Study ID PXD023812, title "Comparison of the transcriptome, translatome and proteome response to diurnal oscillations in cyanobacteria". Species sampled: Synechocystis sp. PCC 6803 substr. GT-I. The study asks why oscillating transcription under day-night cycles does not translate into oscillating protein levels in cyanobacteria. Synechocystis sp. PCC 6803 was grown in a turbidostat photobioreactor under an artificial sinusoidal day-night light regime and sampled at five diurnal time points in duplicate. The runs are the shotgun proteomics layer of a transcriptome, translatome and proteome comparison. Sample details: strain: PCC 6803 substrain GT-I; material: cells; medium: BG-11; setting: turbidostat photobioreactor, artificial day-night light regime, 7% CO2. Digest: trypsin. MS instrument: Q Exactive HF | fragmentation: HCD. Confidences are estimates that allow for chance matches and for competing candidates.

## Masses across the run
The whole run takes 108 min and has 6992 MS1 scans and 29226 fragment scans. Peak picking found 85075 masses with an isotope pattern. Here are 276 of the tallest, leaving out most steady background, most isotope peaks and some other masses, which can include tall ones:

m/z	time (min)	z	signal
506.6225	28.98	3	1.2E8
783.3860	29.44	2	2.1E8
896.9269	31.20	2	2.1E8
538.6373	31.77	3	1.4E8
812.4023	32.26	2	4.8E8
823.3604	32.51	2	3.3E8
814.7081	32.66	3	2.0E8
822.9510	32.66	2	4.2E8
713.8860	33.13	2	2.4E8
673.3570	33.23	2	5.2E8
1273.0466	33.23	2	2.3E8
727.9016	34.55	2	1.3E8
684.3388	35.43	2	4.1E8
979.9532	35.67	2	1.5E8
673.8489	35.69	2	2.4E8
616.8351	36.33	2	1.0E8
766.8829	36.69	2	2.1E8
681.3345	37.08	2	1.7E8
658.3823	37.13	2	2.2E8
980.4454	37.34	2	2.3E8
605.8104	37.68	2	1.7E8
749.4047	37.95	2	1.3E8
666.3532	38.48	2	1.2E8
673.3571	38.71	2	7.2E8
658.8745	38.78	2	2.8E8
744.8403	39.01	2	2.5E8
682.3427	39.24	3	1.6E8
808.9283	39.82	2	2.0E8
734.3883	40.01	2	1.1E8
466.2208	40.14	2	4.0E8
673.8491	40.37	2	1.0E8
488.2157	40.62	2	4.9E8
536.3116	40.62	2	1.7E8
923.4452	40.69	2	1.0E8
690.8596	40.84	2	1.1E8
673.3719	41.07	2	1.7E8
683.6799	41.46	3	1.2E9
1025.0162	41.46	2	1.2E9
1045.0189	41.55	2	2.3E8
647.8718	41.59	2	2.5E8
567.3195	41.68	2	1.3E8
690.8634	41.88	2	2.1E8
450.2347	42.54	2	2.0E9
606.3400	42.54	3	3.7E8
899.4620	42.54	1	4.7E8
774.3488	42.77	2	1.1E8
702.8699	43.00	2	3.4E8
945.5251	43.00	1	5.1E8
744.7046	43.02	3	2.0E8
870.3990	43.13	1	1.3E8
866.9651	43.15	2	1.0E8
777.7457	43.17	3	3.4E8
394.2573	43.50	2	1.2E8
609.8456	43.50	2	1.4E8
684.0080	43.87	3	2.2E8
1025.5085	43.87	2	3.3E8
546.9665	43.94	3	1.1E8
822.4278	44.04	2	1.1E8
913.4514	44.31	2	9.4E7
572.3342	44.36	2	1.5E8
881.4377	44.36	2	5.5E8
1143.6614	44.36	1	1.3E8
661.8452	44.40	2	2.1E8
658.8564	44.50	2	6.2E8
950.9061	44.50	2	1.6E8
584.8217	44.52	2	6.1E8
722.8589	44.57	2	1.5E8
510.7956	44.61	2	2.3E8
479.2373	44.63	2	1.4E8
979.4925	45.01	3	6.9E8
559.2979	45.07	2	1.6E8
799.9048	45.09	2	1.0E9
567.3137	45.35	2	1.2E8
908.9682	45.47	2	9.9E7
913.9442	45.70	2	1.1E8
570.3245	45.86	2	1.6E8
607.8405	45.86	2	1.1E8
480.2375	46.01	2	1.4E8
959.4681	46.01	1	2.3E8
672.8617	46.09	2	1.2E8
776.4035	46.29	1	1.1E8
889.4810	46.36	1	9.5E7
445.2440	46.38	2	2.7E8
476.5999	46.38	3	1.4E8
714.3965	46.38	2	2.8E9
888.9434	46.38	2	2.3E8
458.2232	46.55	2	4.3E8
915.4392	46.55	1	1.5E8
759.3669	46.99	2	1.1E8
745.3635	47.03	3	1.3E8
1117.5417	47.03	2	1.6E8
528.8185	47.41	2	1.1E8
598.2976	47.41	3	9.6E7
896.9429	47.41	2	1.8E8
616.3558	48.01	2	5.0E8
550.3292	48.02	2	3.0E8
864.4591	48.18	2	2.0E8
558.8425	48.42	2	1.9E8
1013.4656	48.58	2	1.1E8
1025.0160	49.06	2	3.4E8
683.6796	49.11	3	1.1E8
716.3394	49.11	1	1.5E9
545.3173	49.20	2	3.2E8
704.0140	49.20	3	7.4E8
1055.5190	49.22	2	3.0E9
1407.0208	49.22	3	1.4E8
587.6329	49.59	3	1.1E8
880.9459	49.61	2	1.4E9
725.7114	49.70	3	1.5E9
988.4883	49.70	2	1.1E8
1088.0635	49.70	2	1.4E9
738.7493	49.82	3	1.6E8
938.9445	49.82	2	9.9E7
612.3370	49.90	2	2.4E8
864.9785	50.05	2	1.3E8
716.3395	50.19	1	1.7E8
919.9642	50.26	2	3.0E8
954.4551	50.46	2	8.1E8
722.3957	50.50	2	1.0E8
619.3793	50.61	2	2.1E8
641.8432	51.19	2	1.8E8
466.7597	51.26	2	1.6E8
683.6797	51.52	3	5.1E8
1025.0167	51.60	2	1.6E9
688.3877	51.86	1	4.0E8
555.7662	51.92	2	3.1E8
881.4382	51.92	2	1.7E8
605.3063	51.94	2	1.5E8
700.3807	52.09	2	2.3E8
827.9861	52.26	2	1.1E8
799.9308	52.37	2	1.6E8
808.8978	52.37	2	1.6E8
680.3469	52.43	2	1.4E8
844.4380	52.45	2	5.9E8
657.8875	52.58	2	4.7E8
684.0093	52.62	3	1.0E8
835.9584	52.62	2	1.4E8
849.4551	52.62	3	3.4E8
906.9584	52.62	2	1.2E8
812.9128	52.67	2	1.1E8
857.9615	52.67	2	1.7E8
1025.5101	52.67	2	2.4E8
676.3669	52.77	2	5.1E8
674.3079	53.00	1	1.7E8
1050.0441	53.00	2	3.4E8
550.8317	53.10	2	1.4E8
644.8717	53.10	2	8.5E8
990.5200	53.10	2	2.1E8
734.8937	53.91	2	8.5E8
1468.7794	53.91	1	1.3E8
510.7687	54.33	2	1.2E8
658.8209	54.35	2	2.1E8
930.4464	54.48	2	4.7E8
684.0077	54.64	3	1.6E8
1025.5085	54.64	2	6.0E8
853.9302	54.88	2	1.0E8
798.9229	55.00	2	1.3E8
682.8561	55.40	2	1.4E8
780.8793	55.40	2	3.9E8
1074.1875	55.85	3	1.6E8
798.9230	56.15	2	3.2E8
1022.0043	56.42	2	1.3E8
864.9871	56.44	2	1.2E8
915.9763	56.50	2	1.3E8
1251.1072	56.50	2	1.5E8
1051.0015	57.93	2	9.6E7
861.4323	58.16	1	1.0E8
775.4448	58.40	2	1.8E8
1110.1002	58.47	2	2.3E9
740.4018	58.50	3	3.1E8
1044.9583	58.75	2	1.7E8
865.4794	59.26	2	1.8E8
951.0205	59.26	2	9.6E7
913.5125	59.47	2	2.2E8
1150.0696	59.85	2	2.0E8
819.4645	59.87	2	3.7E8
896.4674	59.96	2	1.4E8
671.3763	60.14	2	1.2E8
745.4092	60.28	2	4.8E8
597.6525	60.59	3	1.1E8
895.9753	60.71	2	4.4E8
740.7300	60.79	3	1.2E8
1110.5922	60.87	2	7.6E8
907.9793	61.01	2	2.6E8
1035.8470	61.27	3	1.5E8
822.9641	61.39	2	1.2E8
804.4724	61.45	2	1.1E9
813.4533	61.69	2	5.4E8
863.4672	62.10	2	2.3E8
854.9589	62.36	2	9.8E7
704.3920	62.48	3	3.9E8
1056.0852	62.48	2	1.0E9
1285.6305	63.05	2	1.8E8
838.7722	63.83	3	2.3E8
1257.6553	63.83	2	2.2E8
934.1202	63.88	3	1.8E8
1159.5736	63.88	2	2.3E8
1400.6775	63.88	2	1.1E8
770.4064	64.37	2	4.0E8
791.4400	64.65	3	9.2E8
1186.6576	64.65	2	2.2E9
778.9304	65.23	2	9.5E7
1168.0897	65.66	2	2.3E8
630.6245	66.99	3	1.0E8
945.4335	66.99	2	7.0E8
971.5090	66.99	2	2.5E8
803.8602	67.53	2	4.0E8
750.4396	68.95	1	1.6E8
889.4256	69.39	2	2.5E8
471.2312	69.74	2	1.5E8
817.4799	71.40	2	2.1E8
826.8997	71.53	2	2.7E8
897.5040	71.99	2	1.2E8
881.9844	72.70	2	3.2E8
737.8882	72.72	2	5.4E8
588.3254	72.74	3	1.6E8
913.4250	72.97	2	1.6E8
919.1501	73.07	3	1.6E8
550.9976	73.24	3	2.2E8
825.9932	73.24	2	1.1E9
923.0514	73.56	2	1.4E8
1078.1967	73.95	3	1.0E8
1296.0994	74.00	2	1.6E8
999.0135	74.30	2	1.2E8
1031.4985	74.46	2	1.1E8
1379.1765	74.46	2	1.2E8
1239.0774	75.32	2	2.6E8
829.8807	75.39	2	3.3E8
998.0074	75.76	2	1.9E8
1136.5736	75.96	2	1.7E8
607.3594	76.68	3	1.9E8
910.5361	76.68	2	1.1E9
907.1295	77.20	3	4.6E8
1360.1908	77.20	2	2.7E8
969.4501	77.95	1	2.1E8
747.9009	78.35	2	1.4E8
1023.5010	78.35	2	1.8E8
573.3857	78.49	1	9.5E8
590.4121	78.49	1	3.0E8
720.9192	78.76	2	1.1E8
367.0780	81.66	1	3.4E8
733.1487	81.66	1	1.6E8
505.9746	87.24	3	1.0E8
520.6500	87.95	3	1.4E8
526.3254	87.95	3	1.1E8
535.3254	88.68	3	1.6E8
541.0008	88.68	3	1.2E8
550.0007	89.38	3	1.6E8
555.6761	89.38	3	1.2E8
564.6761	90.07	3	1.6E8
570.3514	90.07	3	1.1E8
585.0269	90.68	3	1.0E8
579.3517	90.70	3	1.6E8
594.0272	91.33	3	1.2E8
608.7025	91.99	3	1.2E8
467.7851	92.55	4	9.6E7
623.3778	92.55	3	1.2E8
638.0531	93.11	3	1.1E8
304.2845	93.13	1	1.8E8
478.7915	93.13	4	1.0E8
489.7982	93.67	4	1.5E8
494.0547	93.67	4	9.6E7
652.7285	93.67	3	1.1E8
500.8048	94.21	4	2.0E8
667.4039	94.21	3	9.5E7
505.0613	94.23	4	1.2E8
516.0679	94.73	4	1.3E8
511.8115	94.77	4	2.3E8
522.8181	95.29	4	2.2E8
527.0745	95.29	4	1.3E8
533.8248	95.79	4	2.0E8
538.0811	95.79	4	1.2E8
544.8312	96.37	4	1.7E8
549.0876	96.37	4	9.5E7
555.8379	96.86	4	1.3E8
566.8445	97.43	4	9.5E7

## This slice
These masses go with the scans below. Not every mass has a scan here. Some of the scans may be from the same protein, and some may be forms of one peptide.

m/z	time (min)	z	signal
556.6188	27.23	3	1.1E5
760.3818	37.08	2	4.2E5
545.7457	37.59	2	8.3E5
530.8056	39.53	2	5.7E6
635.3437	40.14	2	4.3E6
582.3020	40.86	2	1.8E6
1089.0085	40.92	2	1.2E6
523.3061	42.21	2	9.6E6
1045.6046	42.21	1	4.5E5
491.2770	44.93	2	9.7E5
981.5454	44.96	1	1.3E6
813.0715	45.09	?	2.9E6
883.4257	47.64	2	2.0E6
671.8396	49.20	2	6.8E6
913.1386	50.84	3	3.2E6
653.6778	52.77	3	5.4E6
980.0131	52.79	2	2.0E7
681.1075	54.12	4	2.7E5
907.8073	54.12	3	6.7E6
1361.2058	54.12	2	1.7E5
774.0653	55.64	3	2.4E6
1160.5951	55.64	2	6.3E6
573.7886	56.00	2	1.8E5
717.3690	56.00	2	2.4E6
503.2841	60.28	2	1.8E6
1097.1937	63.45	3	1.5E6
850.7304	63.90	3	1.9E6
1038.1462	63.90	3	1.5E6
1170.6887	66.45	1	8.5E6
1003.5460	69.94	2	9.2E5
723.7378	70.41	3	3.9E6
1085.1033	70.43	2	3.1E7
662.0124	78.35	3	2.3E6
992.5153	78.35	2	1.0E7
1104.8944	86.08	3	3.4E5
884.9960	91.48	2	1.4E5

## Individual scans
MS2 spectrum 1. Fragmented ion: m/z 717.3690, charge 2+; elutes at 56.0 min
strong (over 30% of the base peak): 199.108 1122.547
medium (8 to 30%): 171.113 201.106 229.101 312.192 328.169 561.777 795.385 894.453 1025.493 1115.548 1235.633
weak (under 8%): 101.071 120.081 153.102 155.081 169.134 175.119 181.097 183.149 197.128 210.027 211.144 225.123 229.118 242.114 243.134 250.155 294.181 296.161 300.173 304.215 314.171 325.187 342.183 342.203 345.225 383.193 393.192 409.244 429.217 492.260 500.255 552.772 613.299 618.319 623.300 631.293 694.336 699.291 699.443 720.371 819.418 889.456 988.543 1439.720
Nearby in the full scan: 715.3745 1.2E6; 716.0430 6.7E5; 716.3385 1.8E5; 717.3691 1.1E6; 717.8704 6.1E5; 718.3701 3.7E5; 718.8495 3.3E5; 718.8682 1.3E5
Sequences that fit:
#1 TPLPMVTAMVMSR (prob. 99%)
From: Nitrate import ATP-binding protein NrtC (nrtC, P73450)
Peak annotations: 1122.547 = y10, 199.108 = b2, 795.385 = y7, 312.192 = b3, 894.453 = y8, 561.777 = y10(2+), 171.113 = a2, 229.101 = int. PM, 1025.493 = y9, 1235.633 = y11, 201.106 = int. PM-CO, 328.169 = int. PMV, 694.336 = y6, 183.149 = int. PL-CO, 623.300 = y5, 294.181 = b3-H2O, 211.144 = int. PL, 175.119 = y1, 618.319 = y11(2+), 409.244 = b4, 429.217 = int. PMVT, 492.260 = y4, 631.293 = int. PMVTAM, 393.192 = y3, 181.097 = b2-H2O, 500.255 = int. PMVTA, 552.772 = y10-H2O(2+), 342.183 = int. LPM

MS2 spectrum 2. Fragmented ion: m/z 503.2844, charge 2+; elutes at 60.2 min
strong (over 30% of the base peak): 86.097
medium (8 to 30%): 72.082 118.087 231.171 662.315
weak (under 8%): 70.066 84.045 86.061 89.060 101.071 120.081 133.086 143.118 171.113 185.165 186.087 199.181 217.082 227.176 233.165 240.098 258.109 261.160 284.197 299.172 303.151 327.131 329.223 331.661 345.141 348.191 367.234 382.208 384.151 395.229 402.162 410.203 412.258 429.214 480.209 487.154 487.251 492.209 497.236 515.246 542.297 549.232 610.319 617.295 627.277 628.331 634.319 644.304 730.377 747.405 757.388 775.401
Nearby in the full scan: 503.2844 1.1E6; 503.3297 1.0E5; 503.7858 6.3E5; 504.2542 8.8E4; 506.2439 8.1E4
Sequences that fit:
#1 IFSEQGLLV (prob. 90%)
From: Slr2005 protein (slr2005, P73222)
Peak annotations: 86.097 = Imm-L/I, 72.082 = Imm-V, 118.087 = y1, 231.171 = y2, 662.315 = b6, 233.165 = a2, 120.081 = Imm-F, 299.172 = int. QGL, 644.304 = b6-H2O, 284.197 = int. GLL, 261.160 = b2, 757.388 = b7-H2O, 345.141 = int. SEQ, 634.319 = a6, 775.401 = b7, 402.162 = int. SEQG, 492.209 = int. FSEQ, 747.405 = a7, 217.082 = int. SE, 101.071 = Imm-Q, 143.118 = int. GL-CO, 258.109 = int. EQ, 199.181 = int. LL-CO, 412.258 = int. QGLL, 227.176 = int. LL, 348.191 = b3, 171.113 = int. GL, 84.045 = Imm-E-H2O, 240.098 = int. EQ-H2O, 186.087 = int. QG, 327.131 = int. SEQ-H2O

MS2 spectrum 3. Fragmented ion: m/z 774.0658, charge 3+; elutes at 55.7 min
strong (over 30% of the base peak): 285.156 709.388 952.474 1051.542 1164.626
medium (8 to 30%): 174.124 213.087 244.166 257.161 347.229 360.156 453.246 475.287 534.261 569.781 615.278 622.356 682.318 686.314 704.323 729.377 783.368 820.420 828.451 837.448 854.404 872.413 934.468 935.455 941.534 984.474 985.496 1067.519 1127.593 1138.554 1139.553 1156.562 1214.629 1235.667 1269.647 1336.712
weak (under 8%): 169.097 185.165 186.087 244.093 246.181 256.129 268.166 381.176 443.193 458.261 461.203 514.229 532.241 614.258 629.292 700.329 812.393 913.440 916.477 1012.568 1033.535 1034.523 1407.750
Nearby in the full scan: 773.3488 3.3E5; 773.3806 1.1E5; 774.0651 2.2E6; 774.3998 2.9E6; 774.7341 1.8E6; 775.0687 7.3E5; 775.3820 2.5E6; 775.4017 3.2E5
Sequences that fit:
#1 VGQPAPDFTATAIVDQSFQTVK (prob. 99%)
From: Putative peroxiredoxin sll0755 (sll0755, Q55624)
Peak annotations: 952.474 = y8, 1051.542 = y9, 285.156 = b3, 709.388 = y6, 1164.626 = y10, 837.448 = y7, 1156.562 = b12, 453.246 = b5, 347.229 = y3, 622.356 = y5, 1067.519 = b11-H2O, 820.420 = y7-NH3, 1235.667 = y11, 1336.712 = y12, 475.287 = y4, 1139.553 = b12-H2O 13C, 257.161 = a3, 1138.554 = b12-H2O, 213.087 = int. PD, 360.156 = int. PDF, 935.455 = y8-NH3, 984.474 = b10, 1269.647 = b13, 934.468 = y17(2+), 169.097 = int. PA, 246.181 = y2, 532.241 = int. PDFTA, 629.292 = int. PAPDFT, 381.176 = int. PAPD, 1033.535 = y9-H2O, 1034.523 = y9-NH3, 244.093 = int. DQ, 913.440 = b9, 812.393 = b8, 461.203 = int. PDFT, 186.087 = int. GQ, 458.261 = y4-NH3, 1407.750 = y13

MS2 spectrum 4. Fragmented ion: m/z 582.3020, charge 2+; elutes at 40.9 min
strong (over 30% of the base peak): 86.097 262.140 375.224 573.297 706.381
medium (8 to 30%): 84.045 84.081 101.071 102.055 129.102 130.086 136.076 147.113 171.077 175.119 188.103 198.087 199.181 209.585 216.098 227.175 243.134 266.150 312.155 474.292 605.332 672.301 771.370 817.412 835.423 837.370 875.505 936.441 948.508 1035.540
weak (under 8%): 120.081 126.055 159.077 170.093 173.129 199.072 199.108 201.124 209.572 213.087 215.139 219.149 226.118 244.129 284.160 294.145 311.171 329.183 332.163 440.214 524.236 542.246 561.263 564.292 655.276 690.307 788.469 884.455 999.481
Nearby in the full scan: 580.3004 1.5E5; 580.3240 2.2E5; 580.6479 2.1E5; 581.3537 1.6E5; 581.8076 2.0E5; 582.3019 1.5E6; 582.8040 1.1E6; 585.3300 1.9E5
Sequences that fit:
#1 QSLETMVLDK (prob. 99%)
From: N5-carboxyaminoimidazole ribonucleotide mutase (purE, Q55498)
Peak annotations: 86.097 = Imm-L/I, 573.297 = precursor-H2O(2+), 706.381 = y6, 262.140 = y2, 375.224 = y3, 835.423 = y7, 101.071 = a1, 84.045 = Imm-E-H2O, 147.113 = y1, 948.508 = y8, 605.332 = y5, 198.087 = b2-H2O, 474.292 = y4, 129.102 = y1-H2O, 130.086 = y1-NH3, 216.098 = b2, 771.370 = b7-H2O, 102.055 = Imm-E, 817.412 = y7-H2O, 84.081 = Imm-K-NH3, 672.301 = b6-H2O, 312.155 = b3-NH3, 243.134 = int. LE, 1035.540 = y9, 188.103 = a2, 999.481 = b9-H2O, 690.307 = b6, 199.072 = b2-NH3, 542.246 = b5-NH3, 332.163 = int. TMV, 311.171 = b3-H2O, 440.214 = b4-H2O, 329.183 = b3, 173.129 = int. SL-CO, 884.455 = b8-H2O, 215.139 = int. LE-CO, 201.124 = int. SL, 244.129 = y2-H2O

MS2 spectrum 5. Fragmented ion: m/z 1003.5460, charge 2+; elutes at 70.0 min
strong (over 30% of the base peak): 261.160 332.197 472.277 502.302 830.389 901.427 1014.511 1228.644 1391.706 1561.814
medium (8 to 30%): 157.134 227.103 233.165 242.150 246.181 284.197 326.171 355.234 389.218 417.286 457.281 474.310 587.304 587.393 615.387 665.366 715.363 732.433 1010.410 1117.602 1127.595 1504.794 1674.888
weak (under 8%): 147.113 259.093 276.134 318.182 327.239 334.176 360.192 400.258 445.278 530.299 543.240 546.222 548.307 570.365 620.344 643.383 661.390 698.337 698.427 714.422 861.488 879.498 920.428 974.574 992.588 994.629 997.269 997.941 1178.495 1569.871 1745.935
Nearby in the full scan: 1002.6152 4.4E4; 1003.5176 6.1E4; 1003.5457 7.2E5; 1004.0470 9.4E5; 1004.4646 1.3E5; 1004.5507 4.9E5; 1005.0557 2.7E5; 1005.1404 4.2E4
Sequences that fit:
#1 LFAIGLYTLLADQDPEVK (prob. 99%)
From: Protein Thf1 (thf1, P73956)
Peak annotations: 472.277 = y4, 332.197 = b3, 261.160 = b2, 901.427 = y8, 1391.706 = y12, 1561.814 = y14, 1014.511 = y9, 1228.644 = y11, 830.389 = y7, 502.302 = b5, 233.165 = a2, 1127.595 = y10, 389.218 = int. FAIG, 715.363 = y6, 246.181 = y2, 474.310 = a5, 1504.794 = y13, 355.234 = int. AIGL, 615.387 = b6, 587.304 = y5, 326.171 = int. PEV, 417.286 = a4, 284.197 = int. IGL, 587.393 = a6, 227.103 = int. PE, 242.150 = int. AIG, 1674.888 = y15, 861.488 = b8-H2O, 147.113 = y1, 879.498 = b8, 992.588 = b9, 1745.935 = y16, 445.278 = b4, 974.574 = b9-H2O, 698.337 = y6-NH3, 334.176 = int. GLY

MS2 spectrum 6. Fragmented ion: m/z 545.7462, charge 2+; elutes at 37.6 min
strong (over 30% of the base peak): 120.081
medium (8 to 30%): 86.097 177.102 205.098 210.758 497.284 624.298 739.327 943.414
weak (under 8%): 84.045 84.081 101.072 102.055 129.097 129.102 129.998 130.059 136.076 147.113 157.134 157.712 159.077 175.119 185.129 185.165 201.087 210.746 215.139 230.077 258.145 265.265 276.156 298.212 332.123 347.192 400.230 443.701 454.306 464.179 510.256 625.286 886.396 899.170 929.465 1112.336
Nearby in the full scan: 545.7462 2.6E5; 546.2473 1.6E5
Sequences that fit:
#1 FGFN[+0.9840]NYAEK (prob. 65%)
#2 FGFNN[+0.9840]YAEK (prob. 35%)
Too few site-determining ions to place the modification firmly.
From: High light-inducible protein HliD (hliD, P72932)
Peak annotations, assuming the first: 120.081 = Imm-F, 739.327 = y6, 943.414 = y8, 177.102 = a2, 205.098 = b2, 624.298 = y5, 886.396 = y7, 510.256 = y4, 147.113 = y1, 129.102 = y1-H2O, 347.192 = y3, 84.081 = Imm-K-NH3, 136.076 = Imm-Y, 276.156 = y2, 464.179 = int. N[+0.9840]NYA, 258.145 = y2-H2O, 230.077 = int. N[+0.9840]N, 84.045 = Imm-E-H2O, 443.701 = y7(2+), 102.055 = Imm-E, 201.087 = int. AE

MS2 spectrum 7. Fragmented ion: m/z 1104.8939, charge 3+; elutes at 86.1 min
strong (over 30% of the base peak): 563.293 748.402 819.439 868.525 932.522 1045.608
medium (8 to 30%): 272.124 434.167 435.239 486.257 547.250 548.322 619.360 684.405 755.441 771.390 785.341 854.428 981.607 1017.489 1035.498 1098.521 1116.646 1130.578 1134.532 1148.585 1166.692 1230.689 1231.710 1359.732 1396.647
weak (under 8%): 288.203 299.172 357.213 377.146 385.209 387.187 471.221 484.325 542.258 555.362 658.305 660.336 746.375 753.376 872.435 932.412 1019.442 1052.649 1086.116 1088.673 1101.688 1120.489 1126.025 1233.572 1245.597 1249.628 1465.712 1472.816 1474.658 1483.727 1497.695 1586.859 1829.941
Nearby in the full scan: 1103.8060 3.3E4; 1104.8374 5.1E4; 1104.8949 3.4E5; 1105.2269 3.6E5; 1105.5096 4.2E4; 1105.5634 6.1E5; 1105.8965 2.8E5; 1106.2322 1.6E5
Sequences that fit:
#1 GVDLTN[+0.9840]GLTYLTSFN[+0.9840]GANLENAILAEAIM[+15.9949]LR (prob. 95%)
From: Sll0577 protein (sll0577, P74725)
Peak annotations: 932.522 = y8, 819.439 = y7, 748.402 = y6, 1045.608 = y9, 868.525 = y8-CH4SO, 619.360 = y5, 1230.689 = y11, 755.441 = y7-CH4SO, 548.322 = y4, 1359.732 = y12, 435.239 = y3, 981.607 = y9-CH4SO, 272.124 = b3, 1116.646 = y10, 1166.692 = y11-CH4SO, 684.405 = y6-CH4SO, 1035.498 = b10, 486.257 = b5, 1017.489 = b10-H2O, 1148.585 = b11, 771.390 = b8, 1130.578 = b11-H2O, 854.428 = b9-H2O, 288.203 = y2, 872.435 = b9, 555.362 = y5-CH4SO, 385.209 = b4, 1472.816 = y13, 484.325 = y4-CH4SO, 753.376 = b8-H2O, 1249.628 = b12, 387.187 = int. LTN[+0.9840]G, 1052.649 = y10-CH4SO, 299.172 = int. ANL, 471.221 = int. NLEN, 1483.727 = b14, 1829.941 = y17, 658.305 = b7, 1586.859 = y14, 357.213 = a4, 1465.712 = b14-H2O

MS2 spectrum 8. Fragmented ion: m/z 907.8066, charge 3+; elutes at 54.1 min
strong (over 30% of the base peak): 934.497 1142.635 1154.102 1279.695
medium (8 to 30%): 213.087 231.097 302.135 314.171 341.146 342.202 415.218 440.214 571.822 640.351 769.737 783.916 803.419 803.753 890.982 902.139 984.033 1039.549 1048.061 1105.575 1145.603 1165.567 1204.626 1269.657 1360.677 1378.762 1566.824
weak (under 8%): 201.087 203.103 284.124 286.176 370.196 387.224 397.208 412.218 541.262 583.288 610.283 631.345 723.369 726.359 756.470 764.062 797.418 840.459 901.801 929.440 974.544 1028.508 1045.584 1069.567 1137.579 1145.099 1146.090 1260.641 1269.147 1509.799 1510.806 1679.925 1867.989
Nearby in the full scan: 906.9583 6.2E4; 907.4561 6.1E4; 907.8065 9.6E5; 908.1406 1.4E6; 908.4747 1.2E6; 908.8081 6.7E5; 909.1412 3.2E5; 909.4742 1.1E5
Sequences that fit:
#1 LAETPDQVSTLGMVHPASMQNLLLR (prob. 99%)
From: Nitrate import ATP-binding protein NrtC (nrtC, P73450)
Peak annotations: 1154.102 = y21(2+), 1142.635 = y10, 934.497 = y17(2+), 1279.695 = y11, 314.171 = b3, 341.146 = int. PDQ, 984.033 = y18(2+), 213.087 = int. PD, 803.753 = y22(3+) 13C, 415.218 = b4, 1566.824 = y14, 1204.626 = y22(2+), 302.135 = int. AET, 783.916 = y14(2+), 1105.575 = y20(2+), 1269.657 = y23(2+) 13C, 1048.061 = y19(2+), 803.419 = y22(3+), 231.097 = int. ET, 440.214 = int. PDQV, 1378.762 = y12, 1039.549 = y19-NH3(2+), 571.822 = y10(2+), 640.351 = y11(2+), 902.139 = precursor-NH3(3+), 1145.603 = y21-H2O(2+) 13C, 890.982 = y16(2+), 840.459 = y15(2+), 201.087 = int. AE, 974.544 = y8, 397.208 = b4-H2O, 1045.584 = y9, 1867.989 = y17, 1269.147 = y23(2+), 1260.641 = y23-NH3(2+), 631.345 = y11-H2O(2+), 203.103 = int. ET-CO, 1145.099 = y21-H2O(2+), 284.124 = int. AET-H2O, 387.224 = a4, 286.176 = a3, 1510.806 = y13 13C, 1509.799 = y13, 901.801 = precursor-H2O(3+), 1137.579 = b11-H2O, 756.470 = y6

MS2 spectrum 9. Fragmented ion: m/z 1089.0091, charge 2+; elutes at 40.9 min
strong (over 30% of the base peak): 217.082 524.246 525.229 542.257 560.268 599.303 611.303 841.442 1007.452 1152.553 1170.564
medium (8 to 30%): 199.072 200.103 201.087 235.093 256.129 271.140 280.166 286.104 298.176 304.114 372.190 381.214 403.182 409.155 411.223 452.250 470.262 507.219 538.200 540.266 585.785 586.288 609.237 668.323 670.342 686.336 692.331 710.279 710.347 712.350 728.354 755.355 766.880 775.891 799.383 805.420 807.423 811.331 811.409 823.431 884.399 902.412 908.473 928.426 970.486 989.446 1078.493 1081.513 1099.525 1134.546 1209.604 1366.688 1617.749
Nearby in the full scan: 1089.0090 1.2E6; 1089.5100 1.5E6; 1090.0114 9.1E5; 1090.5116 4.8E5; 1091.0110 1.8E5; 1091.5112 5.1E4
Sequences that fit:
#1 QAASTTPAIEEAPVTTAESSES (prob. 98%)
From: Protein Thf1 (thf1, P73956)
Peak annotations: 1007.452 = y10, 1170.564 = b12, 217.082 = y2-H2O, 560.268 = b6, 611.303 = int. PAIEEA, 542.257 = b6-H2O, 599.303 = int. PVTTAE, 1152.553 = b12-H2O, 841.442 = b9, 823.431 = b9-H2O, 304.114 = y3-H2O, 1617.749 = y16, 1099.525 = b11, 1078.493 = y11, 540.266 = int. PAIEE, 1366.688 = b14, 403.182 = int. TTAE, 470.262 = int. PVTTA, 728.354 = b8, 271.140 = b3, 298.176 = int. PVT, 280.166 = int. PVT-H2O, 200.103 = b2, 811.331 = y8, 989.446 = y10-H2O, 409.155 = y4, 411.223 = int. PAIE, 970.486 = b10, 710.347 = b8-H2O, 1081.513 = b11-H2O, 538.200 = y5, 201.087 = int. EA, 609.237 = y6, 710.279 = y7, 235.093 = y2

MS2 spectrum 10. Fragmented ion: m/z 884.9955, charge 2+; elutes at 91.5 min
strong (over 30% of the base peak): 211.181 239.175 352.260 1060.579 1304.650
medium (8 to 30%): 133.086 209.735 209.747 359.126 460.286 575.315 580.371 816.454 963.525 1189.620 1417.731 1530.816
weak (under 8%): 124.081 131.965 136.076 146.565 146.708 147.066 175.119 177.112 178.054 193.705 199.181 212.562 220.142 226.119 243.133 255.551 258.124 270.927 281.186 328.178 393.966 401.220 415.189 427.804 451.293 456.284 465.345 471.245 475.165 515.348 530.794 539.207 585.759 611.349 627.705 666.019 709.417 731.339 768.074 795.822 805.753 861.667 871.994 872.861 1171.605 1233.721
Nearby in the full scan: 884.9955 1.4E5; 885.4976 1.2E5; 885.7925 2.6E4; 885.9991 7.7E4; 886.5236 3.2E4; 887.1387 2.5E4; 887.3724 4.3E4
Sequences that fit:
#1 [+26.0157]-VLLLDEPFGALDALTR (prob. 85%)
From: Nitrate import ATP-binding protein NrtC (nrtC, P73450)
Peak annotations: 1060.579 = y10, 239.175 = b2, 352.260 = b3, 211.181 = a2, 1304.650 = y12, 1417.731 = y13, 1189.620 = y11, 580.371 = b5, 1530.816 = y14, 460.286 = y4, 963.525 = y9, 575.315 = y5, 816.454 = y8, 709.417 = b6, 530.794 = y10(2+), 1171.605 = y11-H2O, 471.245 = int. LLDE, 175.119 = y1, 465.345 = b4

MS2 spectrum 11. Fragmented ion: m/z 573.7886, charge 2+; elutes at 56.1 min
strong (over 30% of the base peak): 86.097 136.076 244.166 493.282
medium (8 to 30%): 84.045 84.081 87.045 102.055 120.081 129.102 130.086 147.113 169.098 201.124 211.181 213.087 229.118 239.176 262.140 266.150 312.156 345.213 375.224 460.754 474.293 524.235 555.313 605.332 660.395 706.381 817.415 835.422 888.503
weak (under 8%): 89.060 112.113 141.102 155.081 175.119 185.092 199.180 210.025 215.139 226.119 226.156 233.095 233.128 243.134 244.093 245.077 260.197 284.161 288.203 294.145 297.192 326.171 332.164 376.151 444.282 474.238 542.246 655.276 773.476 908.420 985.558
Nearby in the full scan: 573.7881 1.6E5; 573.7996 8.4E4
Relative to scan 4, the neutral mass is about 17.03 Da lighter. The peaks in common include scan 4's y1, y2, y3, y4, y5, y6 and y7. Shifted by that mass: that scan's b3 to 312.156.
Sequences that fit:
#1 [-17.0265]-QSLETMVLDK (prob. 99%)
From: N5-carboxyaminoimidazole ribonucleotide mutase (purE, Q55498)
Peak annotations: 86.097 = Imm-L/I, 147.113 = y1, 706.381 = y6, 375.224 = y3, 262.140 = y2, 129.102 = y1-H2O, 102.055 = Imm-E, 312.156 = b3, 474.293 = y4, 835.422 = y7, 524.235 = b5-H2O, 605.332 = y5, 84.045 = a1, 84.081 = Imm-K-NH3, 130.086 = y1-NH3, 817.415 = y7-H2O, 294.145 = b3-H2O, 284.161 = a3, 542.246 = b5, 332.164 = int. TMV, 655.276 = b6-H2O

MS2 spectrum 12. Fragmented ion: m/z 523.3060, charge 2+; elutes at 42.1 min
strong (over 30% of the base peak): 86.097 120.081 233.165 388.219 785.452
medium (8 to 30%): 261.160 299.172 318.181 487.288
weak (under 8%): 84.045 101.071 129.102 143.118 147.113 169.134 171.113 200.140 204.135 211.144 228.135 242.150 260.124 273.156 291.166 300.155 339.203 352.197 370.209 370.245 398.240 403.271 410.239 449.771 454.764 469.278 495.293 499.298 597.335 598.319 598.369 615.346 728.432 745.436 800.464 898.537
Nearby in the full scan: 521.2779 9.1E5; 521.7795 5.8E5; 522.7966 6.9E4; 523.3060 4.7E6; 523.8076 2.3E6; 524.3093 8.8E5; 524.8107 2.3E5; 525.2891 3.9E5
Sequences that fit:
#1 FIGLQVPSGK (prob. 99%)
From: Slr0606 protein (slr0606, P74753)
Peak annotations: 233.165 = a2, 388.219 = y4, 120.081 = Imm-F, 785.452 = y8, 86.097 = Imm-L/I, 299.172 = y6-H2O(2+), 261.160 = b2, 318.181 = b3, 487.288 = y5, 615.346 = y6, 370.209 = y4-H2O, 101.071 = Imm-Q, 398.240 = int. GLQV, 598.319 = y6-NH3, 204.135 = y2, 171.113 = int. IG, 143.118 = int. IG-CO, 728.432 = y7, 291.166 = y3, 898.537 = y9, 597.335 = y6-H2O, 228.135 = int. QV, 200.140 = int. QV-CO, 469.278 = y5-H2O, 242.150 = int. LQ, 273.156 = y3-H2O, 449.771 = y9(2+), 147.113 = y1, 129.102 = y1-H2O, 84.045 = Imm-Q-NH3

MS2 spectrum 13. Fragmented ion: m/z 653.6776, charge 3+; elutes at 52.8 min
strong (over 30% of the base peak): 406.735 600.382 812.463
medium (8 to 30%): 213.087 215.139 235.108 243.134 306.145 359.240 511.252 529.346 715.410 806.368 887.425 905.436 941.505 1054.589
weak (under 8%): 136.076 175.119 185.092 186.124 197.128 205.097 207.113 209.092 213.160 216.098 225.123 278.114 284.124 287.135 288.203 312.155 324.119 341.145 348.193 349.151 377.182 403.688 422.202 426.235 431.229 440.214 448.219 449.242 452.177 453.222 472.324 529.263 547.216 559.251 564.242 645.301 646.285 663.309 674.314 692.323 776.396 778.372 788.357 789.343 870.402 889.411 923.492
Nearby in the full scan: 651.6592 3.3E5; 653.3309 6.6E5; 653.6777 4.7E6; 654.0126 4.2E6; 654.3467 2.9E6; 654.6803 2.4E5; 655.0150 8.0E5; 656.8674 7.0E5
Sequences that fit:
#1 EISQAYNVLEPDAGIALR (prob. 99%)
From: Putative peroxiredoxin sll0755 (sll0755, Q55624)
Peak annotations: 812.463 = y8, 600.382 = y6, 406.735 = y8(2+), 941.505 = y9, 715.410 = y7, 215.139 = a2, 529.346 = y5, 905.436 = b8, 887.425 = b8-H2O, 1054.589 = y10, 806.368 = b7, 243.134 = b2, 511.252 = b5-H2O, 359.240 = y3, 213.087 = int. PD, 235.108 = int. AY, 175.119 = y1, 136.076 = Imm-Y, 529.263 = b5, 216.098 = int. SQ, 440.214 = b4-H2O, 185.092 = int. PD-CO, 284.124 = int. PDA, 692.323 = b6, 923.492 = y9-H2O, 674.314 = b6-H2O, 349.151 = int. AYN, 788.357 = b7-H2O, 789.343 = b7-NH3, 472.324 = y4, 278.114 = int. YN, 287.135 = int. SQA, 448.219 = int. AYNV, 377.182 = int. YNV, 225.123 = b2-H2O, 312.155 = b3-H2O, 341.145 = int. PDAG, 207.113 = int. AY-CO, 288.203 = y2, 213.160 = int. VL, 778.372 = a7

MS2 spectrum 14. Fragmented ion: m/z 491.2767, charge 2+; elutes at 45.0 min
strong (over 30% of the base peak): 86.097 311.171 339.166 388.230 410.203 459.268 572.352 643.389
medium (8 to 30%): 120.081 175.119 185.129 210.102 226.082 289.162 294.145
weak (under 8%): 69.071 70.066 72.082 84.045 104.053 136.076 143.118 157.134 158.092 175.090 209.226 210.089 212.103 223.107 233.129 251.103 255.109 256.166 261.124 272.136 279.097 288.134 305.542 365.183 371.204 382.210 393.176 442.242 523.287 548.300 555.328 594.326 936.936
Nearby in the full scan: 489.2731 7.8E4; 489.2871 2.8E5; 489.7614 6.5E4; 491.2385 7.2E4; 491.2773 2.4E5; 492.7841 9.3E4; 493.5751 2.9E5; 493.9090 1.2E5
Sequences that fit:
#1 [-17.0265]-QNIALAVNR (prob. 99%)
From: Nitrate import ATP-binding protein NrtC (nrtC, P73450)
Peak annotations: 459.268 = y4, 86.097 = Imm-L/I, 339.166 = b3, 572.352 = y5, 410.203 = b4, 311.171 = a3, 643.389 = y6, 388.230 = y3, 289.162 = y2, 175.119 = y1, 185.129 = int. IA, 226.082 = b2, 272.136 = y2-NH3, 523.287 = b5, 157.134 = int. IA-CO, 382.210 = a4, 72.082 = Imm-V, 442.242 = y4-NH3, 371.204 = y3-NH3, 84.045 = a1, 555.328 = y5-NH3, 594.326 = b6, 256.166 = int. ALA, 393.176 = b4-NH3, 158.092 = y1-NH3

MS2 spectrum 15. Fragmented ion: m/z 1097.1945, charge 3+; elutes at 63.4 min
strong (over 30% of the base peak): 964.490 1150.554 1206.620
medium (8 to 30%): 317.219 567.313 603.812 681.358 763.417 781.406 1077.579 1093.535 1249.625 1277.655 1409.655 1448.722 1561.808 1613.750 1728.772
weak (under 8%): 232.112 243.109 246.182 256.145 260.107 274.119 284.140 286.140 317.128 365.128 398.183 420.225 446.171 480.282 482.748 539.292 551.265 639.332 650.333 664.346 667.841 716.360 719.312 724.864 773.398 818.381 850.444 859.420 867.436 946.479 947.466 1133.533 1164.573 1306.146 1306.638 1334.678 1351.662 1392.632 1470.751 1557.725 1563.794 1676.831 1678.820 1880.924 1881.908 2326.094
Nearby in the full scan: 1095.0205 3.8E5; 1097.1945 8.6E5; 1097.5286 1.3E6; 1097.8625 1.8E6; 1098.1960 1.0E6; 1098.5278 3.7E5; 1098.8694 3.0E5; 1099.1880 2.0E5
Sequences that fit:
#1 LPPPQMVSNLEAGNIDGFC[+57.0215]VGEPWNSYAVK (prob. 70%)
#2 PLPPQMVSNLEAGNIDGFC[+57.0215]VGEPWNSYAVK (prob. 30%)
These differ by one swap of neighbours.
From: Nitrate import ATP-binding protein NrtC (nrtC, P73450), if the peptide is right
Peak annotations, assuming the first: 964.490 = b9, 1150.554 = y10, 1206.620 = b11, 1409.655 = y12, 1249.625 = y11, 1448.722 = b14, 1077.579 = b10, 1277.655 = b12, 1728.772 = y15, 763.417 = b7, 1093.535 = y9, 317.219 = y3, 1561.808 = b15, 567.313 = y5, 1613.750 = y14, 681.358 = y6, 1334.678 = b13, 398.183 = int. PWN, 243.109 = int. AGN, 650.333 = int. PPPQMV, 1676.831 = b16, 482.748 = y8(2+), 232.112 = int. QM-CO, 719.312 = int. PWNSYA, 867.436 = y7, 947.466 = b9-NH3, 480.282 = y4, 246.182 = y2, 284.140 = int. PW, 317.128 = int. C[+57.0215]VG, 260.107 = int. QM, 850.444 = b8, 286.140 = int. IDG, 1880.924 = b18, 446.171 = int. C[+57.0215]VGE, 946.479 = b9-H2O, 1392.632 = y12-NH3, 664.346 = b6, 365.128 = int. GFC[+57.0215], 1133.533 = y10-NH3, 2326.094 = b22, 551.265 = int. PPPQM, 256.145 = int. PW-CO, 420.225 = int. PPPQ

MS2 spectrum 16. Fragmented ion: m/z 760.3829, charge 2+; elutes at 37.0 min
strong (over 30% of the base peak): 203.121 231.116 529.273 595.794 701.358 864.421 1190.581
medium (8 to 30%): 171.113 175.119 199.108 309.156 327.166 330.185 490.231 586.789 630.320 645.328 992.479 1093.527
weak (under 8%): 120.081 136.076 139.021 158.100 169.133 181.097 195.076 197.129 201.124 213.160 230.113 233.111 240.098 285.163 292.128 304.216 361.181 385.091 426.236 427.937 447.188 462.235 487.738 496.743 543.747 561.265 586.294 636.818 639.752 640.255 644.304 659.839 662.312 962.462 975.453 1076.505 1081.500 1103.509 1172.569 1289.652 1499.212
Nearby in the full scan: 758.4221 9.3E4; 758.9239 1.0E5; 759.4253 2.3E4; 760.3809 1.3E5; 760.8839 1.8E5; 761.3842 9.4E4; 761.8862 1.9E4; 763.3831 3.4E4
Sequences that fit:
#1 MVVPTQYATPAADR (prob. 99%)
From: Slr2005 protein (slr2005, P73222)
Peak annotations: 1190.581 = y11, 231.116 = b2, 203.121 = a2, 595.794 = y11(2+), 864.421 = y8, 701.358 = y7, 529.273 = y5, 630.320 = y6, 992.479 = y9, 327.166 = int. PTQ, 309.156 = int. PTQ-H2O, 1093.527 = y10, 645.328 = y12(2+), 175.119 = y1, 199.108 = int. PT, 490.231 = int. PTQY, 330.185 = b3, 586.789 = y11-H2O(2+), 171.113 = int. PT-CO, 1289.652 = y12, 230.113 = int. TQ, 487.738 = y9-H2O(2+), 975.453 = y9-NH3, 561.265 = int. PTQYA, 181.097 = int. PT-H2O, 496.743 = y9(2+), 1172.569 = y11-H2O, 662.312 = int. PTQYAT, 361.181 = y3, 292.128 = int. QY, 197.129 = int. VP, 169.133 = int. VP-CO, 136.076 = Imm-Y, 1076.505 = y10-NH3, 426.236 = int. VPTQ, 636.818 = y12-NH3(2+)

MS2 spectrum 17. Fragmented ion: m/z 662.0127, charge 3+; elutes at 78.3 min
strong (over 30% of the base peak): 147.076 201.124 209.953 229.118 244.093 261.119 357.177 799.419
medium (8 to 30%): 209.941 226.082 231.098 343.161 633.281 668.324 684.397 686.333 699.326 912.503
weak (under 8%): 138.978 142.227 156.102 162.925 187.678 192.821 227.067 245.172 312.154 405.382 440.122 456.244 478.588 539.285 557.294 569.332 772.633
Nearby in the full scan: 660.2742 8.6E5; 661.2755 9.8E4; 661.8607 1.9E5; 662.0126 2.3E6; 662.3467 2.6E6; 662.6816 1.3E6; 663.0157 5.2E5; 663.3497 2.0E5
Sequences that fit:
#1 DIQVTEILIDQIDQVNQ (prob. 99%)
From: Nitrate import ATP-binding protein NrtC (nrtC, P73450)
Peak annotations: 244.093 = y2-NH3, 357.177 = b3, 201.124 = a2, 261.119 = y2, 147.076 = y1, 799.419 = b7, 229.118 = b2, 912.503 = b8, 668.324 = b6-H2O, 343.161 = y3-NH3, 686.333 = b6, 231.098 = int. TE, 699.326 = y6-NH3, 557.294 = b5, 539.285 = b5-H2O, 456.244 = b4

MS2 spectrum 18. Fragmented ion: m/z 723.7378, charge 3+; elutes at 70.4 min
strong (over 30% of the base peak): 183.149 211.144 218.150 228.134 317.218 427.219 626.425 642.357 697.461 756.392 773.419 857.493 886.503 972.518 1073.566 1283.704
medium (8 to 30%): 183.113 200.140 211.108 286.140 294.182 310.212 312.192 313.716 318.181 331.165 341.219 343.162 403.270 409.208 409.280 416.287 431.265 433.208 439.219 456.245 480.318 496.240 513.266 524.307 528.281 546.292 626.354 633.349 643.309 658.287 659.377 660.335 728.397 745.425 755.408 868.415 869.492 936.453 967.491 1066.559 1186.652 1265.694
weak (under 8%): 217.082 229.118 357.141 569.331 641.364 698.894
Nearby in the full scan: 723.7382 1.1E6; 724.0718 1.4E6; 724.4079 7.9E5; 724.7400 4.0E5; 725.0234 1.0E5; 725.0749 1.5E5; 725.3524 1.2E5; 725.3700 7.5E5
Sequences that fit:
#1 INLDLGFIPLTDC[+57.0215]APLVVAK (prob. 99%)
From: Nitrate import ATP-binding protein NrtC (nrtC, P73450)
Peak annotations: 1073.566 = y10, 626.425 = y6, 183.149 = int. IP-CO, 642.357 = y12(2+), 1283.704 = y12, 773.419 = b7, 228.134 = b2, 211.144 = int. IP, 972.518 = y9, 857.493 = y8, 697.461 = y7, 886.503 = b8, 317.218 = y3, 756.392 = b7-NH3, 427.219 = int. PLTD, 218.150 = y2, 633.349 = y12-H2O(2+), 312.192 = int. PLT, 456.245 = b4, 318.181 = int. LGF, 1265.694 = y12-H2O, 1186.652 = y11, 658.287 = int. PLTDC[+57.0215]A, 433.208 = int. DLGF, 310.212 = int. PLV, 626.354 = b6, 200.140 = a2, 431.265 = int. LGFI, 528.281 = y10-H2O(2+), 416.287 = y4, 409.280 = int. PLVV, 343.162 = int. NLD, 286.140 = int. DLG, 745.425 = a7, 480.318 = int. PLVVA, 313.716 = y6(2+), 211.108 = b2-NH3, 341.219 = b3, 294.182 = int. PLT-H2O, 439.219 = b4-NH3, 755.408 = b7-H2O, 229.118 = int. LD, 698.894 = y13(2+), 569.331 = b5, 217.082 = int. TD

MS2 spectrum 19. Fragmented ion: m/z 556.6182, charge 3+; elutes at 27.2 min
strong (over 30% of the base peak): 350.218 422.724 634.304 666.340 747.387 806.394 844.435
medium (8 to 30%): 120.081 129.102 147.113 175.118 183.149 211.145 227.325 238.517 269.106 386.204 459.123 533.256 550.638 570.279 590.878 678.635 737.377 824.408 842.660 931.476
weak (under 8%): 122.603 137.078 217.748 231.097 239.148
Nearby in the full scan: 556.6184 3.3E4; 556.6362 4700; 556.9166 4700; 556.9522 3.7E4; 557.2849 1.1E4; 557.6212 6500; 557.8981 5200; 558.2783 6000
Sequences that fit:
#1 IVHMGGAASPITEEQK (prob. 99%)
From: Slr2005 protein (slr2005, P73222)
Peak annotations: 634.304 = y5, 422.724 = y7(2+), 844.435 = y7, 747.387 = y6, 666.340 = b7, 350.218 = b3, 806.394 = b9-H2O, 183.149 = int. PI-CO, 824.408 = b9, 737.377 = b8, 211.145 = int. PI, 533.256 = y4, 386.204 = y3-H2O, 269.106 = int. HM, 931.476 = y8, 147.113 = y1, 129.102 = y1-H2O, 570.279 = int. PITEE, 231.097 = int. TE

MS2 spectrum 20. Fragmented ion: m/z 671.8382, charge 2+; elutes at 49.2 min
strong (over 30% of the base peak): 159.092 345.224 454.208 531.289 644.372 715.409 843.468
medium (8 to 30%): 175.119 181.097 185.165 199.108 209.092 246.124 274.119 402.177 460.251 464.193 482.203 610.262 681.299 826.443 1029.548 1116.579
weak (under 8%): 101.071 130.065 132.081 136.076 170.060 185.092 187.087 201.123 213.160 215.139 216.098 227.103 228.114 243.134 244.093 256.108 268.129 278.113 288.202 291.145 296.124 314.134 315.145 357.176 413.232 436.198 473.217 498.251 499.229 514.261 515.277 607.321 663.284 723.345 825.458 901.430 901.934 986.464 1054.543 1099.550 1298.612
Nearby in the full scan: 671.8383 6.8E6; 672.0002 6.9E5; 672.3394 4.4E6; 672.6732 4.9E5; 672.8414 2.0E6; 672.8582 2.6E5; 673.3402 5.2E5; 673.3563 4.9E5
Sequences that fit:
#1 EPSWQAIADGIR (prob. 99%)
From: Nitrate import ATP-binding protein NrtC (nrtC, P73450)
Peak annotations: 715.409 = y7, 843.468 = y8, 531.289 = y5, 345.224 = y3, 644.372 = y6, 159.092 = Imm-W, 274.119 = int. SW, 826.443 = y8-NH3, 246.124 = int. SW-CO, 681.299 = b6-H2O, 482.203 = b4-H2O, 1116.579 = y10, 175.119 = y1, 610.262 = b5-H2O, 460.251 = y4, 1029.548 = y9, 209.092 = b2-H2O, 402.177 = int. SWQ, 199.108 = a2, 296.124 = b3-H2O, 607.321 = y11(2+), 499.229 = int. PSWQ, 315.145 = int. WQ, 244.093 = int. ADG, 825.458 = y8-H2O, 413.232 = y8-H2O(2+), 101.071 = Imm-Q, 227.103 = b2, 515.277 = y9(2+), 256.108 = int. SW-H2O, 473.217 = int. SWQA, 185.092 = int. PS, 357.176 = int. IADG, 1099.550 = y10-NH3, 314.134 = b3, 288.202 = y2, 514.261 = y5-NH3

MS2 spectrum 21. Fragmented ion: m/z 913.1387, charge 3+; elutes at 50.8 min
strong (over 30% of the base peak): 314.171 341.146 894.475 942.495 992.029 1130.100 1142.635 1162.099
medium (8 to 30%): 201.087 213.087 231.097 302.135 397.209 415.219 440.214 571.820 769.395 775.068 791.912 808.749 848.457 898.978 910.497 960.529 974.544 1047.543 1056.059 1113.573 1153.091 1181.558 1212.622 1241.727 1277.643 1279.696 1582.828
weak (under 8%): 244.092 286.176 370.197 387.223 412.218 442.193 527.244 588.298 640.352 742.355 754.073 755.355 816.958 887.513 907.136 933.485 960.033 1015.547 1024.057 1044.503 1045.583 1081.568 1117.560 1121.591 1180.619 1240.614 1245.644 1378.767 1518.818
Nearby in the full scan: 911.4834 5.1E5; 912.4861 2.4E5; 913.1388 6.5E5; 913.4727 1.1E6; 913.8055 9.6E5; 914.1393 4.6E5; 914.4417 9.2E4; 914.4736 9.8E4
Relative to scan 8, the neutral mass is about 16.00 Da heavier. The peaks in common include scan 8's b4, y8, y9, y10, y10(2+), y11, y11(2+) and y12. Moved by the same mass, divided by the ion's charge: that scan's y14 to 1582.828, y14(2+) to 791.912, y15(2+) to 848.457, y16(2+) to 898.978, y17(2+) to 942.495.
Sequences that fit:
#1 LAETPDQVSTLGM[+15.9949]VHPASMQNLLLR (prob. 99%)
From: Nitrate import ATP-binding protein NrtC (nrtC, P73450)
Peak annotations: 1162.099 = y21(2+), 1142.635 = y10, 942.495 = y17(2+), 1130.100 = y21-CH4SO(2+), 314.171 = b3, 341.146 = int. PDQ, 992.029 = y18(2+), 415.219 = b4, 1279.696 = y11, 213.087 = int. PD, 1113.573 = y20(2+), 910.497 = y17-CH4SO(2+), 791.912 = y14(2+), 1056.059 = y19(2+), 808.749 = y22(3+), 302.135 = int. AET, 848.457 = y15(2+), 898.978 = y16(2+), 440.214 = int. PDQV, 231.097 = int. ET, 960.529 = y18-CH4SO(2+) 13C, 397.209 = b4-H2O, 974.544 = y8, 1153.091 = y21-H2O(2+), 1582.828 = y14, 1047.543 = y19-NH3(2+), 201.087 = int. AE, 571.820 = y10(2+), 960.033 = y18-CH4SO(2+), 907.136 = precursor-H2O(3+), 640.352 = y11(2+), 1378.767 = y12, 1518.818 = y14-CH4SO, 1045.583 = y9, 1081.568 = y20-CH4SO(2+), 1024.057 = y19-CH4SO(2+), 442.193 = int. TPDQ, 286.176 = a3, 887.513 = y7, 527.244 = int. PDQVS, 933.485 = y17-H2O(2+), 387.223 = a4, 244.092 = int. DQ, 755.355 = b7

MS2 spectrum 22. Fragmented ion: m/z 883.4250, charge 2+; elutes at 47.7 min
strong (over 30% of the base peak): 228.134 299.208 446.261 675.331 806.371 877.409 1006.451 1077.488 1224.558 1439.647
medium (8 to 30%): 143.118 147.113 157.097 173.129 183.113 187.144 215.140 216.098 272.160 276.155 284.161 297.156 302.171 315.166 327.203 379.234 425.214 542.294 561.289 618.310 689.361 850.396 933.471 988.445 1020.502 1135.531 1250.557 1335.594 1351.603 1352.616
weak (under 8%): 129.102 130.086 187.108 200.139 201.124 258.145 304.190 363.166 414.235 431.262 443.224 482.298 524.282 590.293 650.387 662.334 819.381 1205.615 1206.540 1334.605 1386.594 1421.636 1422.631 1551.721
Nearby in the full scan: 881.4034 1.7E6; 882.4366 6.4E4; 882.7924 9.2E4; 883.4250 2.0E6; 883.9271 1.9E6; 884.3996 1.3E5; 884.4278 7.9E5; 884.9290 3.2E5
Sequences that fit:
#1 VGAVSQFAEAMGGN[+0.9840]GLEK (prob. 99%)
From: Nitrate import ATP-binding protein NrtC (nrtC, P73450)
Peak annotations: 228.134 = b3, 1077.488 = y11, 1439.647 = y14, 1224.558 = y12, 675.331 = y7, 877.409 = y9, 1006.451 = y10, 299.208 = a4, 446.261 = y4, 806.371 = y8, 561.289 = y5, 157.097 = b2, 1352.616 = y13, 618.310 = y6, 315.166 = int. VSQ, 327.203 = b4, 1335.594 = y13-NH3, 216.098 = int. SQ, 297.156 = int. VSQ-H2O, 147.113 = y1, 988.445 = y10-H2O, 276.155 = y2, 689.361 = b7, 542.294 = b6, 1422.631 = y14-NH3, 258.145 = y2-H2O, 363.166 = int. SQF, 129.102 = a2, 1421.636 = y14-H2O, 1334.605 = y13-H2O, 130.086 = y1-NH3, 1206.540 = y12-H2O, 414.235 = b5, 200.139 = a3, 524.282 = b6-H2O, 187.108 = int. VS

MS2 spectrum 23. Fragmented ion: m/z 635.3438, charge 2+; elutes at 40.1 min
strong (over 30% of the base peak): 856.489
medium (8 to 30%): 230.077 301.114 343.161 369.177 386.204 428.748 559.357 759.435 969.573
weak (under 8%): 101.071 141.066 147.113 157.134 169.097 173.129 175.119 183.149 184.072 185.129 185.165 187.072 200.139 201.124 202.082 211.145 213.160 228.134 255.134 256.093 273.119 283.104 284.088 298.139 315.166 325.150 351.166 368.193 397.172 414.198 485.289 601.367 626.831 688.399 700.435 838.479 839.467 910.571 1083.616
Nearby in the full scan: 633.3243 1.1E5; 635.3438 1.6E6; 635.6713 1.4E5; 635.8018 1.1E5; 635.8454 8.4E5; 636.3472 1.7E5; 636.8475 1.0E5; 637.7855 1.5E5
Sequences that fit:
#1 AN[+0.9840]NLPAEGTLIR (prob. 98%)
From: Slr2005 protein (slr2005, P73222)
Peak annotations: 856.489 = y8, 386.204 = a4, 301.114 = b3, 230.077 = int. N[+0.9840]N, 428.748 = y8(2+), 759.435 = y7, 559.357 = y5, 343.161 = int. N[+0.9840]NL, 969.573 = y9, 414.198 = b4, 688.399 = y6, 175.119 = y1, 283.104 = b3-H2O, 202.082 = int. N[+0.9840]N-CO, 397.172 = b4-NH3, 298.139 = int. PAE, 187.072 = b2, 485.289 = y9(2+), 273.119 = a3, 200.139 = int. NL-CO, 284.088 = b3-NH3, 169.097 = int. PA, 839.467 = y8-NH3, 838.479 = y8-H2O, 228.134 = int. NL, 1083.616 = y10, 626.831 = precursor-NH3(2+), 183.149 = int. LP-CO, 211.145 = int. LP

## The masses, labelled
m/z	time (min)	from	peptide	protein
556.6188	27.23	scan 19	IVHMGGAASPITEEQK	Slr2005 protein (P73222)
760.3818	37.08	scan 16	MVVPTQYATPAADR	Slr2005 protein (P73222)
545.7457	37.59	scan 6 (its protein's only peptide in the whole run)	FGFN[+0.9840]NYAEK (site uncertain)	hliD (rests on one peptide)
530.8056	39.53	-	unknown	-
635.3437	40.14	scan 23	AN[+0.9840]NLPAEGTLIR	Slr2005 protein (P73222)
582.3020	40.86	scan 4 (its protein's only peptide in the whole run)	QSLETMVLDK	purE (rests on one peptide)
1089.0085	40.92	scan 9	QAASTTPAIEEAPVTTAESSES	thf1
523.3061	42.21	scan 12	FIGLQVPSGK	Slr0606 protein (P74753)
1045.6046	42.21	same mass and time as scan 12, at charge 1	FIGLQVPSGK	Slr0606 protein (P74753)
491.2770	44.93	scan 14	[-17.0265]-QNIALAVNR	nrtC
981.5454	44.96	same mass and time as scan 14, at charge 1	[-17.0265]-QNIALAVNR	nrtC
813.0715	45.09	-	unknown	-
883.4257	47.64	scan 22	VGAVSQFAEAMGGN[+0.9840]GLEK	nrtC
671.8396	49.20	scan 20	EPSWQAIADGIR	nrtC
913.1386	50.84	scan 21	LAETPDQVSTLGM[+15.9949]VHPASMQNLLLR	nrtC
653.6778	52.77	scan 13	EISQAYNVLEPDAGIALR	sll0755
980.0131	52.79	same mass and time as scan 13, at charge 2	EISQAYNVLEPDAGIALR	sll0755
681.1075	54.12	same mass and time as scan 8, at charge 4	LAETPDQVSTLGMVHPASMQNLLLR	nrtC
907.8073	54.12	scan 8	LAETPDQVSTLGMVHPASMQNLLLR	nrtC
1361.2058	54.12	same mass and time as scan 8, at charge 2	LAETPDQVSTLGMVHPASMQNLLLR	nrtC
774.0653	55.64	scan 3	VGQPAPDFTATAIVDQSFQTVK	sll0755
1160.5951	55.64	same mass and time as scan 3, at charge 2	VGQPAPDFTATAIVDQSFQTVK	sll0755
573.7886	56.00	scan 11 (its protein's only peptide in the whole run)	[-17.0265]-QSLETMVLDK	purE (rests on one peptide)
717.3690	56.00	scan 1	TPLPMVTAMVMSR	nrtC
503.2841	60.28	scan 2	IFSEQGLLV	Slr2005 protein (P73222)
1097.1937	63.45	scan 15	LPPPQMVSNLEAGNIDGFC[+57.0215]VGEPWNSYAVK (uncertain)	nrtC, if the peptide is right
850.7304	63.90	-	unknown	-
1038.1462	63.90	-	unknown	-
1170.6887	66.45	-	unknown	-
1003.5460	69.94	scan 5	LFAIGLYTLLADQDPEVK	thf1
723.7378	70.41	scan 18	INLDLGFIPLTDC[+57.0215]APLVVAK	nrtC
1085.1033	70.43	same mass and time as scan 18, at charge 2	INLDLGFIPLTDC[+57.0215]APLVVAK	nrtC
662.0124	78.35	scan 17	DIQVTEILIDQIDQVNQ	nrtC
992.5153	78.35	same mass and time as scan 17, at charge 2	DIQVTEILIDQIDQVNQ	nrtC
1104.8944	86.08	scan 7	GVDLTN[+0.9840]GLTYLTSFN[+0.9840]GANLENAILAEAIM[+15.9949]LR	Sll0577 protein (P74725)
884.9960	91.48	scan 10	[+26.0157]-VLLLDEPFGALDALTR	nrtC

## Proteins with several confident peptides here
- Scans 1, 8, 10, 14, 17, 18, 20, 21 and 22: 8 peptides of Nitrate import ATP-binding protein NrtC (nrtC, P73450). These scans cover residues 97-105, 159-174, 263-300, 318-329, 354-366, 392-416 and 654-670 of its 670 residues. Scan 15 may belong here too.
- Scans 2, 16, 19 and 23: 4 peptides of Slr2005 protein (slr2005, P73222). These scans cover residues 145-160, 196-209 and 241-261 of its 261 residues.
- Scans 3 and 13: 2 peptides of Putative peroxiredoxin sll0755 (sll0755, Q55624). These scans cover residues 7-28 and 109-126 of its 200 residues.
- Scans 5 and 9: 2 peptides of Protein Thf1 (thf1, P73956). These scans cover residues 143-160 and 219-240 of its 240 residues.